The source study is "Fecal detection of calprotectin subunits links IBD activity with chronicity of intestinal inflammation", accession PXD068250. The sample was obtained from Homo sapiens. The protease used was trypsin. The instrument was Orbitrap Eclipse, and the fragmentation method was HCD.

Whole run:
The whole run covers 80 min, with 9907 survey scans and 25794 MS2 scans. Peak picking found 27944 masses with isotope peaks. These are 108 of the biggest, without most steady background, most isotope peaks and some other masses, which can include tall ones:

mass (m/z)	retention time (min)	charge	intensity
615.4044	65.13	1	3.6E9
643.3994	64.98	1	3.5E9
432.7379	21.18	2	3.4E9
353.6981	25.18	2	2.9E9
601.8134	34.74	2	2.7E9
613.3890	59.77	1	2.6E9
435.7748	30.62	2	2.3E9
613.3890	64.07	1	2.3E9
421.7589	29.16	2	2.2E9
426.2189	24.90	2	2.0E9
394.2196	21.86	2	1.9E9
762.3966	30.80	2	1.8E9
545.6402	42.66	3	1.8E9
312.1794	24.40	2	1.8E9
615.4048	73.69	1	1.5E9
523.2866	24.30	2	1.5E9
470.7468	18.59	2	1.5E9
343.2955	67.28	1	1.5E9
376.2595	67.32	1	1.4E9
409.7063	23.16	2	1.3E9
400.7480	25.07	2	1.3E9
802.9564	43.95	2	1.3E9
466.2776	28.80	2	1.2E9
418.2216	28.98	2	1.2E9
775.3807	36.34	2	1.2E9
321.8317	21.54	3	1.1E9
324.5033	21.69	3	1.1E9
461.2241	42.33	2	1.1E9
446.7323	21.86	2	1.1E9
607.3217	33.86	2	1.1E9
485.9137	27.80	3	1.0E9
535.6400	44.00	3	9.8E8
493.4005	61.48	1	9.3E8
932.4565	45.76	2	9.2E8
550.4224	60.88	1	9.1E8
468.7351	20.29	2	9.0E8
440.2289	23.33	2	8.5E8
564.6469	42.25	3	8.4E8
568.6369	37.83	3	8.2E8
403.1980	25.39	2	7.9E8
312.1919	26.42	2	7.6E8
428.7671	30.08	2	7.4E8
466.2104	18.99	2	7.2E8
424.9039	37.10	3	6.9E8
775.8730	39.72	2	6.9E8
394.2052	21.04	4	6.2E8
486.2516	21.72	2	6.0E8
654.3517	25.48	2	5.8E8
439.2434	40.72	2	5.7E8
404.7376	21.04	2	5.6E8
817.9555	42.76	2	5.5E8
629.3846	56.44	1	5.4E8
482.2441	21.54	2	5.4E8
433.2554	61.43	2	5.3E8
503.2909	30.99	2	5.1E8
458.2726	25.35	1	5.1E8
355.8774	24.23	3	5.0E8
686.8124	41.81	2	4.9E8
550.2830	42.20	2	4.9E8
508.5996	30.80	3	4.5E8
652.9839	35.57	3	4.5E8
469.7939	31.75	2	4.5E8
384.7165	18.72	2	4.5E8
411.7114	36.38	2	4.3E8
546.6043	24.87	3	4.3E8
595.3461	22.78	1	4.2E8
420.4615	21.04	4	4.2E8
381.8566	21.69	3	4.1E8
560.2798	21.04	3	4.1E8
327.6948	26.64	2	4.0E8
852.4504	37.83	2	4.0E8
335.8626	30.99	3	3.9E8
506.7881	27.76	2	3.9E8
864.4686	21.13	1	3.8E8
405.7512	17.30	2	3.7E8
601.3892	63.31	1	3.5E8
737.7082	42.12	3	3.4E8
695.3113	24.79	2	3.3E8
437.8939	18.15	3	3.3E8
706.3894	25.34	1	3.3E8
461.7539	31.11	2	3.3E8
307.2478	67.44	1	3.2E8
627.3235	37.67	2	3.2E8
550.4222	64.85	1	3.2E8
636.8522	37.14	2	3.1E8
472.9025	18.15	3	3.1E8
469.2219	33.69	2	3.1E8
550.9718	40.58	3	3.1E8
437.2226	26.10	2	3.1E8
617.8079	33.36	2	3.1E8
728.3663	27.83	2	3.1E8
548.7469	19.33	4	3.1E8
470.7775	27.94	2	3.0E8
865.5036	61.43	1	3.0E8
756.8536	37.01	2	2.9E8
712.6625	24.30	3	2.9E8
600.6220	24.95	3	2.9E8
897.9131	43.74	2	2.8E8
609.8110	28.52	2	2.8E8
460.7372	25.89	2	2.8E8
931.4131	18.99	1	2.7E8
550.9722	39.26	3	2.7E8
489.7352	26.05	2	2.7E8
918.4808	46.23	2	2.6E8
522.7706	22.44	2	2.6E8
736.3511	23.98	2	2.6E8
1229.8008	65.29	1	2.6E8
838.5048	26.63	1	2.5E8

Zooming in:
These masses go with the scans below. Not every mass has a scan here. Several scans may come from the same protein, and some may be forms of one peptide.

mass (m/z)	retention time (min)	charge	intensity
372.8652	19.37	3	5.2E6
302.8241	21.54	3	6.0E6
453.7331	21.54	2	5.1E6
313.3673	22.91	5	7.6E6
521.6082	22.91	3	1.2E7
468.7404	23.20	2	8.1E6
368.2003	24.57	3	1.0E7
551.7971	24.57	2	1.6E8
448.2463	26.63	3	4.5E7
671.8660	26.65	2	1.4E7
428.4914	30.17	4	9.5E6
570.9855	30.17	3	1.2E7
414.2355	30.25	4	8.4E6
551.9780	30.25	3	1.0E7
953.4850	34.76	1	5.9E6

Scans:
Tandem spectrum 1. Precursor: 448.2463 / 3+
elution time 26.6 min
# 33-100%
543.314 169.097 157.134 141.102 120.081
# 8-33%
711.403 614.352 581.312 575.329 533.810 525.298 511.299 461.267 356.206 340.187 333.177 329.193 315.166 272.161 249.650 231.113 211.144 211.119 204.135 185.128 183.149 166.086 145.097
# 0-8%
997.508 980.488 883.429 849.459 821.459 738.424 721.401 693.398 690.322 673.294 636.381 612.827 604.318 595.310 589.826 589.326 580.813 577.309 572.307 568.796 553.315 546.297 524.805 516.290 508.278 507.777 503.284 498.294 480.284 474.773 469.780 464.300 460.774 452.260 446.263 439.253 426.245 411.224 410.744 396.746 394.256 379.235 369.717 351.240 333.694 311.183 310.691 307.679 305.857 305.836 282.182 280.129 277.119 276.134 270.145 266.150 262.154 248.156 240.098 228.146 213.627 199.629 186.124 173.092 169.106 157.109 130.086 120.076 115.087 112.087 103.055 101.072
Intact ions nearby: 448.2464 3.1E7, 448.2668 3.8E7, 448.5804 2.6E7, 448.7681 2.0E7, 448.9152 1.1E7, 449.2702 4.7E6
Proposed sequence: TARPPLREQQF
Confidence in the match: confident
Not ruled out: none close
Peak assignments: Imm-Q (101.072), Imm-R-NH3 (112.087), Imm-F (120.081), a2 (145.097), y1 (166.086), b2 (173.092), b4++ (213.627), b5++ (262.154), y2-H2O (276.134), y2-NH3 (277.119), b3-H2O (311.183), b3 (329.193), b7++ (396.746), b4 (426.245), b8-H2O++ (452.260), b8++ (461.267), int(RPPL) (464.300), y8++ (507.777), b9-H2O++ (516.290), b9++ (525.298), y9-NH3++ (577.309), b10-NH3++ (580.813), b10++ (589.326), b10++ 13C (589.826), y10-NH3++ (612.827), b6 (636.381), y5-NH3 (690.322), int(PPLREQ) (721.401), y8-NH3 (997.508)

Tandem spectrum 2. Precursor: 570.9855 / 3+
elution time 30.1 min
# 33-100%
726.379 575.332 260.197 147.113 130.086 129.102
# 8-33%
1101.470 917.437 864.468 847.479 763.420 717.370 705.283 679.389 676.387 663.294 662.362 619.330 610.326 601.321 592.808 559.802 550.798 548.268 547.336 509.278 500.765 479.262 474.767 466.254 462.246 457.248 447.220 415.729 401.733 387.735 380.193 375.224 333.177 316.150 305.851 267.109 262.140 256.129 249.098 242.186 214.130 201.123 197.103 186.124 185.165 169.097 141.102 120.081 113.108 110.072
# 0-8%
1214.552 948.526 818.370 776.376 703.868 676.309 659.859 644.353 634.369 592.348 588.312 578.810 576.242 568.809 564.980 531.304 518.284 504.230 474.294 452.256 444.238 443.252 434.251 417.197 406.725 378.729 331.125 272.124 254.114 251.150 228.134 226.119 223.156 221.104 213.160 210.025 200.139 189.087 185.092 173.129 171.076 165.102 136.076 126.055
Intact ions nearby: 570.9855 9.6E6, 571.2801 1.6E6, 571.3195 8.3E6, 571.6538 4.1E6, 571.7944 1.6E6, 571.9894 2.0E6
Proposed sequence: GRFTISK[+57.0215]TSTTVDLK
Confidence in the match: probable
Not ruled out: none close
Peak assignments: Imm-F (120.081), y1-H2O (129.102), y1-NH3 (130.086), y1 (147.113), int(TS-H2O) (171.076), int(IS-CO) (173.129), int(TS) (189.087), b2-NH3 (197.103), int(IS) (201.123), b2 (214.130), y2-H2O (242.186), y2 (260.197), int(TVD) (316.150), y3 (375.224), b7-NH3++ (415.729), int(TTVD) (417.197), a4 (434.251), b4-H2O (444.238), b4 (462.246), b8-NH3++ (466.254), y4 (474.294), b8++ (474.767), b9-H2O++ (509.278), b9++ (518.284), a5 (547.336), b10-H2O++ (559.802), precursor-H2O+++ (564.980), b10++ (568.809), b5 (575.332), b11-H2O++ (610.326), b11++ (619.330), a6 (634.369), b6-H2O (644.353), b12-H2O++ (659.859), b6 (662.362), y6 (676.387), b13-H2O++ (717.370), b13++ (726.379), y7 (763.420), b7 (847.479), y8 (864.468), b8 (948.526)

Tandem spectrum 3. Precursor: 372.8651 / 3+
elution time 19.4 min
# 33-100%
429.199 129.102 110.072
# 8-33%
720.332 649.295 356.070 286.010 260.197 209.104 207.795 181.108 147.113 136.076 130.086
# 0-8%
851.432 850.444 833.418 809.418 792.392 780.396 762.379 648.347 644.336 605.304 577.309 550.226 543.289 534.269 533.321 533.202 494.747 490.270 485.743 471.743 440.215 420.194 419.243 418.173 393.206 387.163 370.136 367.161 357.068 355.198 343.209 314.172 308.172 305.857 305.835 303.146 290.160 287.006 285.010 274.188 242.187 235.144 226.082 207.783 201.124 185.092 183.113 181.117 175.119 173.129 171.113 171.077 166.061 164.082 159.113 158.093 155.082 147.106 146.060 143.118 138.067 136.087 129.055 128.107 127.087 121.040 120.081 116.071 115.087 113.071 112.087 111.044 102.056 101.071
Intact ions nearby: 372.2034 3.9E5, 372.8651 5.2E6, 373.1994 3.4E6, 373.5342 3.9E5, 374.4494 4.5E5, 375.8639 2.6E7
Proposed sequence: HAVYRDDLK
Confidence in the match: confident
Not ruled out: none close
Protein: Protein S100-A8 (S100A8, P05109)
Peak assignments: Imm-H (110.072), Imm-R-NH3 (112.087), y1-H2O (129.102), y1-NH3 (130.086), Imm-Y (136.076), int(AV-CO) (143.118), y1 (147.113), int(AV) (171.113), a2 (181.108), b2 (209.104), y2-H2O (242.187), y2 (260.197), b3-H2O (290.160), b3 (308.172), b5++ (314.172), int(RDD) (387.163), int(VYR) (419.243), b7-H2O++ (420.194), b7++ (429.199), b8++ (485.743), int(VYRD) (534.269), int(YRDD) (550.226), y6-NH3 (792.392), y6 (809.418)

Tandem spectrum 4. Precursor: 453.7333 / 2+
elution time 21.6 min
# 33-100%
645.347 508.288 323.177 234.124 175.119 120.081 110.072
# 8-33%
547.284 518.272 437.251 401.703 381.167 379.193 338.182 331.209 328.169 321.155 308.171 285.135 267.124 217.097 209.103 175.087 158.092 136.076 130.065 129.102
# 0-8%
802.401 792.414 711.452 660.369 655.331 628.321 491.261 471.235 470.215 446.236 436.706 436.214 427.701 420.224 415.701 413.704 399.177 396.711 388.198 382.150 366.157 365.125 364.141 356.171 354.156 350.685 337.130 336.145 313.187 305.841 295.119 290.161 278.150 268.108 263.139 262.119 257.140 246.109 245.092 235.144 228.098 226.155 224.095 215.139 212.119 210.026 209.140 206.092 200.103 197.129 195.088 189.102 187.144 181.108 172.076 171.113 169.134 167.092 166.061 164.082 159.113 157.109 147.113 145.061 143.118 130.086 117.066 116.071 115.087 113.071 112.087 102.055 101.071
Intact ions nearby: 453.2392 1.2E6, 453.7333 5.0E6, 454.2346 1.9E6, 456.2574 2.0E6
Proposed sequence: NFHAVYR
Confidence in the match: confident
Not ruled out: none close
Protein: Protein S100-A8 (S100A8, P05109)
Peak assignments: Imm-H (110.072), Imm-R-NH3 (112.087), Imm-F (120.081), Imm-Y (136.076), int(AV-CO) (143.118), y1-H2O (157.109), y1-NH3 (158.092), int(AV) (171.113), y1 (175.119), int(HA-CO) (181.108), int(HA) (209.103), a2 (234.124), int(VY-CO) (235.144), b2-NH3 (245.092), int(FH-CO) (257.140), b2 (262.119), int(VY) (263.139), int(FH) (285.135), int(HAV) (308.171), y2-NH3 (321.155), y5++ (323.177), y2 (338.182), int(FHA) (356.171), b3-H2O (381.167), b3-NH3 (382.150), y6-NH3++ (388.198), y6++ (396.711), b3 (399.177), y3-NH3 (420.224), y3 (437.251), b4 (470.215), int(HAVY) (471.235), y4-NH3 (491.261), y4 (508.288), y5-NH3 (628.321), y5 (645.347), y6 (792.414)

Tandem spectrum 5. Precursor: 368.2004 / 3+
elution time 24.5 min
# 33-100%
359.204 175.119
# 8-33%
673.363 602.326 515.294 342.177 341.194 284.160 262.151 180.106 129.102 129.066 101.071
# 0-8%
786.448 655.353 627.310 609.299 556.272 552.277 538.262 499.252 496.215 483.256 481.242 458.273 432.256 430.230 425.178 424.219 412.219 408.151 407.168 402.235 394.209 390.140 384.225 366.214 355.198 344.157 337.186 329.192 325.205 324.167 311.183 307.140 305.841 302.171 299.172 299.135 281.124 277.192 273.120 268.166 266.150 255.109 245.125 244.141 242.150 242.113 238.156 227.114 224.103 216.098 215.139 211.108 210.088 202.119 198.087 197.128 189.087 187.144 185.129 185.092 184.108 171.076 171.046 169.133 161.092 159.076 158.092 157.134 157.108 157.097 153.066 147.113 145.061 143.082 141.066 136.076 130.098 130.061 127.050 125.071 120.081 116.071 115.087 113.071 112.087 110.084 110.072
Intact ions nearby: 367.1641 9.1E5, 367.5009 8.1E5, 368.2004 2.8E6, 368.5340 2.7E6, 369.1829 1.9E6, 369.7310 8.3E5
Proposed sequence: [+57.0215]-ASTLASGVPSR
Confidence in the match: probable
Not ruled out: none close
Peak assignments: a1 (101.071), Imm-R-NH3 (112.087), int(SG-H2O) (127.050), b1 (129.066), int(GV-CO) (129.102), int(AS-H2O) (141.066), int(SG) (145.061), int(GV) (157.097), y1-H2O (157.108), int(LA-CO) (157.134), y1-NH3 (158.092), int(AS) (159.076), int(ST-CO) (161.092), int(VP-CO) (169.133), int(ST-H2O) (171.076), y1 (175.119), y3++ (180.106), int(PS) (185.092), int(LA) (185.129), int(TL-CO) (187.144), int(ST) (189.087), int(VP) (197.128), b2-H2O (198.087), int(TL) (215.139), b2 (216.098), y2-H2O (244.141), y2-NH3 (245.125), y2 (262.151), int(VPS-H2O) (266.150), int(VPS) (284.160), b3-H2O (299.135), int(STL) (302.171), y7++ (337.186), y3-H2O (341.194), y3-NH3 (342.177), y3 (359.204), a4 (402.235), b4-H2O (412.219), b4 (430.230), y4 (458.273), b5-H2O (483.256), y5 (515.294), y6 (602.326), b7-H2O (627.310), y7-H2O (655.353), y7 (673.363), y8 (786.448)

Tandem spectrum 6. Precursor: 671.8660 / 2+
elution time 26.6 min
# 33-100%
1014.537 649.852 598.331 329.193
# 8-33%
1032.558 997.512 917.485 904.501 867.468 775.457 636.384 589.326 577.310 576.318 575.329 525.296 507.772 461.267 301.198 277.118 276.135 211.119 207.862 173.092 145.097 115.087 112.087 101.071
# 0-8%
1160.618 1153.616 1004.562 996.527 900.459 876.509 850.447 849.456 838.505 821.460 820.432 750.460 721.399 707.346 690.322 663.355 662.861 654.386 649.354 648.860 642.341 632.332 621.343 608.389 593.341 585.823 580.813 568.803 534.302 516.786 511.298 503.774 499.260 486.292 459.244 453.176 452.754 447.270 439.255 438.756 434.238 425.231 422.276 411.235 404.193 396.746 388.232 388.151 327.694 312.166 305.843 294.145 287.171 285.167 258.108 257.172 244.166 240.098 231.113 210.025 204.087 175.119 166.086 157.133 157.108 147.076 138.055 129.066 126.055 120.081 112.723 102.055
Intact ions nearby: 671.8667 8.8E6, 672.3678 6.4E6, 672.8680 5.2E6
Same neutral mass as scan 1, in a different charge state and at about the same time. Recurring here: that scan's b3, b6, b7++, b8++, b9++, b10++, y1 and y8++.
Proposed sequence: TARPPLREQQF
Confidence in the match: confident
Not ruled out: none close
Peak assignments: Imm-Q (101.071), Imm-E (102.055), Imm-R-NH3 (112.087), Imm-F (120.081), a2 (145.097), y1 (166.086), b2 (173.092), int(EQ-H2O) (240.098), int(EQ) (258.108), y2-H2O (276.135), y2-NH3 (277.118), y2 (294.145), a3 (301.198), b3-NH3 (312.166), b3 (329.193), b7-NH3++ (388.232), b7++ (396.746), y3-H2O (404.193), b8-NH3++ (452.754), y7++ (459.244), b8++ (461.267), y8-NH3++ (499.260), y8++ (507.772), b9-NH3++ (516.786), b9++ (525.296), y9-NH3++ (577.310), b10-NH3++ (580.813), y9++ (585.823), b10++ (589.326), int(PPLRE) (593.341), a6 (608.389), y10++ (621.343), b6 (636.384), precursor-H2O++ (662.861), precursor-NH3++ (663.355), y5-NH3 (690.322), y5 (707.346), int(PPLREQ) (721.399), b7-NH3 (775.457), y6 (820.432), y7-NH3 (900.459), b8-NH3 (904.501), y7 (917.485), y8-H2O (996.527), y8-NH3 (997.512), y8 (1014.537), b9-NH3 (1032.558), y9-NH3 (1153.616), b10-NH3 (1160.618)

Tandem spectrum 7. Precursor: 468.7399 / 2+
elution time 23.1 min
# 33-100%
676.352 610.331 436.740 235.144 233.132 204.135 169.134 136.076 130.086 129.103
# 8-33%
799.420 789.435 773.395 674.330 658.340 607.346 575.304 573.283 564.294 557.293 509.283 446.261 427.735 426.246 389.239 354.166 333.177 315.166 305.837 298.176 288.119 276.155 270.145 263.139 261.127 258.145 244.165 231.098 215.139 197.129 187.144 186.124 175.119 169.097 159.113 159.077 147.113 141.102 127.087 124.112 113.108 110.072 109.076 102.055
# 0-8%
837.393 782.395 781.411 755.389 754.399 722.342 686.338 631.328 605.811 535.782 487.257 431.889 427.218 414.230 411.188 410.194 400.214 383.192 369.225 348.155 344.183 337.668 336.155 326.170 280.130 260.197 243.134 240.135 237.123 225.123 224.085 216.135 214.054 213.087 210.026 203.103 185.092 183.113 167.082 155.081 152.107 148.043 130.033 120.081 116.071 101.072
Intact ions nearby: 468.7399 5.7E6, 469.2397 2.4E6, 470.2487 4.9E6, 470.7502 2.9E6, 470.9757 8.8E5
Proposed sequence: M[+15.9949]LTELE[+57.0215]K
Confidence in the match: likely
Not ruled out: none close
Protein: Protein S100-A8 (S100A8, P05109), if the peptide is right
Peak assignments: Imm-E (102.055), y1-H2O (129.103), y1-NH3 (130.086), y1 (147.113), b2-CH4SO (197.129), a2 (233.132), b2 (261.127), b3-CH4SO (298.176), y2-H2O (315.166), int(LTE-H2O) (326.170), y2 (333.177), int(LTE) (344.183), b4-CH4SO (427.218), precursor-CH4SO++ (436.740), y3 (446.261), y4-H2O (557.293), y4 (575.304), y5-H2O (658.340), y5 (676.352), y6 (789.435)

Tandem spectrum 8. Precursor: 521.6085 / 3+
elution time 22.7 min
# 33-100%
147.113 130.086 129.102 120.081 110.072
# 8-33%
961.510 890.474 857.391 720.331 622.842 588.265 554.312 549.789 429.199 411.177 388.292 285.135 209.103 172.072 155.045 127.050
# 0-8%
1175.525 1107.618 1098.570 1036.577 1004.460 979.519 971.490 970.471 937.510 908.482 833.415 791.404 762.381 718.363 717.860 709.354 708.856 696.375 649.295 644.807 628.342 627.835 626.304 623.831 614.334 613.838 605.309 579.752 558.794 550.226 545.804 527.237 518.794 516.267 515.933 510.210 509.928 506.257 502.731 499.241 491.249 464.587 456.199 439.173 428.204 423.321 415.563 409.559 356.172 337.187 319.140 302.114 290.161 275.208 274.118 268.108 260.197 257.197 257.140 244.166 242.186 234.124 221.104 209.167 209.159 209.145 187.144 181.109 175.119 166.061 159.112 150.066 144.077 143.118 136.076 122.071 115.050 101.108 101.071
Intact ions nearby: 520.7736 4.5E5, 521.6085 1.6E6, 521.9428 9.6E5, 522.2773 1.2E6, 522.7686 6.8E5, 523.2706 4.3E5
Proposed sequence: GNFHAVYRDDLKK
Confidence in the match: confident
Not ruled out: none close
Protein: Protein S100-A8 (S100A8, P05109)
Peak assignments: Imm-K (101.108), Imm-H (110.072), Imm-F (120.081), y1-H2O (129.102), y1-NH3 (130.086), Imm-Y (136.076), a2 (144.077), y1 (147.113), b2-NH3 (155.045), b2 (172.072), int(HA-CO) (181.109), int(HA) (209.103), int(LK) (242.186), int(FH-CO) (257.140), y2-H2O (257.197), y2 (275.208), int(FH) (285.135), b3-NH3 (302.114), b3 (319.140), int(FHA) (356.172), y3 (388.292), y10+++ (415.563), a4 (428.204), b4-NH3 (439.173), b4 (456.199), y11+++ (464.587), a5 (499.241), b5-NH3 (510.210), precursor-NH3+++ (515.933), precursor-NH3+++ 13C (516.267), y8++ (518.794), b5 (527.237), y9-NH3++ (545.804), int(YRDD) (550.226), y9++ (554.312), b10-NH3++ (579.752), b10++ (588.265), y10-H2O++ (613.838), y10-NH3++ (614.334), y10++ (622.842), b6 (626.304), b11++ (644.807), y11++ (696.375), b12++ (708.856), b12++ 13C (709.354), y7 (937.510), y8 (1036.577), y9 (1107.618), b10 (1175.525)

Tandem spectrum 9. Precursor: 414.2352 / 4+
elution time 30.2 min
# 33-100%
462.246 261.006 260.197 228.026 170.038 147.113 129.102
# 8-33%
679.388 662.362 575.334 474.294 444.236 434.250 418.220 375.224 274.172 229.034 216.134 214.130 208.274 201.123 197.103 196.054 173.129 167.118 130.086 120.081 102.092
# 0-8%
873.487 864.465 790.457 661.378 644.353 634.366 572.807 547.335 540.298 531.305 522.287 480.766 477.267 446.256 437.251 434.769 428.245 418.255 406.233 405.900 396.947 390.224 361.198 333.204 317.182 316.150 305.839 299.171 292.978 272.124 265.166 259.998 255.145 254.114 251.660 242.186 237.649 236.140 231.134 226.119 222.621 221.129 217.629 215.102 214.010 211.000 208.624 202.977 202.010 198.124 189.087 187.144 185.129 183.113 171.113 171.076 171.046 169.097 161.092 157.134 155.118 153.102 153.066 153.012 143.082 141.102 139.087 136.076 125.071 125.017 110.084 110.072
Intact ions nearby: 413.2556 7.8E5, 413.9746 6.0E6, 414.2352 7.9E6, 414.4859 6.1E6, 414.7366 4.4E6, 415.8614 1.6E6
Compared with scan 2, this peptide measures about 57.02 Da lighter. The peaks in common include that scan's b4, b5, b6, y1, y2, y3, y4 and y8. Shifted by that mass, divided by the ion's charge: that scan's b7 to 790.457, b8++ to 446.256, b10++ to 540.298.
Proposed sequence: GRFTISKTSTTVDLK
Confidence in the match: confident
Not ruled out: none close
Peak assignments: Imm-F (120.081), y1-H2O (129.102), y1-NH3 (130.086), y1 (147.113), b2-NH3 (197.103), b2 (214.130), b4-H2O++ (222.621), y4++ (237.649), y2-H2O (242.186), y2 (260.197), int(SKT-H2O) (299.171), int(TVD) (316.150), int(SKT) (317.182), a3 (333.204), b3 (361.198), y3 (375.224), a4 (434.250), b8-H2O++ (437.251), b4-H2O (444.236), b8++ (446.256), b4 (462.246), y4 (474.294), b9-H2O++ (480.766), b10++ (540.298), a5 (547.335), b5 (575.334), a6 (634.366), b6-H2O (644.353), b6 (662.362), b7 (790.457), y8 (864.465), b8-H2O (873.487)

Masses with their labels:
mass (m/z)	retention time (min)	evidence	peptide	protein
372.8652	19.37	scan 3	HAVYRDDLK	S100A8
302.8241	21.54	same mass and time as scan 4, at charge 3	NFHAVYR	S100A8
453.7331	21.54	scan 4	NFHAVYR	S100A8
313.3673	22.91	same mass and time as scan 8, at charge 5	GNFHAVYRDDLKK	S100A8
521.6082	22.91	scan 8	GNFHAVYRDDLKK	S100A8
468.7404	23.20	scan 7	M[+15.9949]LTELE[+57.0215]K (uncertain)	S100A8, if the peptide is right
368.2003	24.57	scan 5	[+57.0215]-ASTLASGVPSR	-
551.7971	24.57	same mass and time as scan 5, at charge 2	[+57.0215]-ASTLASGVPSR	-
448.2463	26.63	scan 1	TARPPLREQQF	-
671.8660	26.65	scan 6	TARPPLREQQF	-
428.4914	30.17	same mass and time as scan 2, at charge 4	GRFTISK[+57.0215]TSTTVDLK	-
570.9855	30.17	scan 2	GRFTISK[+57.0215]TSTTVDLK	-
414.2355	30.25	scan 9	GRFTISKTSTTVDLK	-
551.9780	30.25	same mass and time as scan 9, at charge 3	GRFTISKTSTTVDLK	-
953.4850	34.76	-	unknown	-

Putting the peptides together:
- Scans 3, 4 and 8: 3 peptides of Protein S100-A8 (S100A8, P05109). These scans cover residues 24-36 of its 93 residues. Scan 7 may belong here too.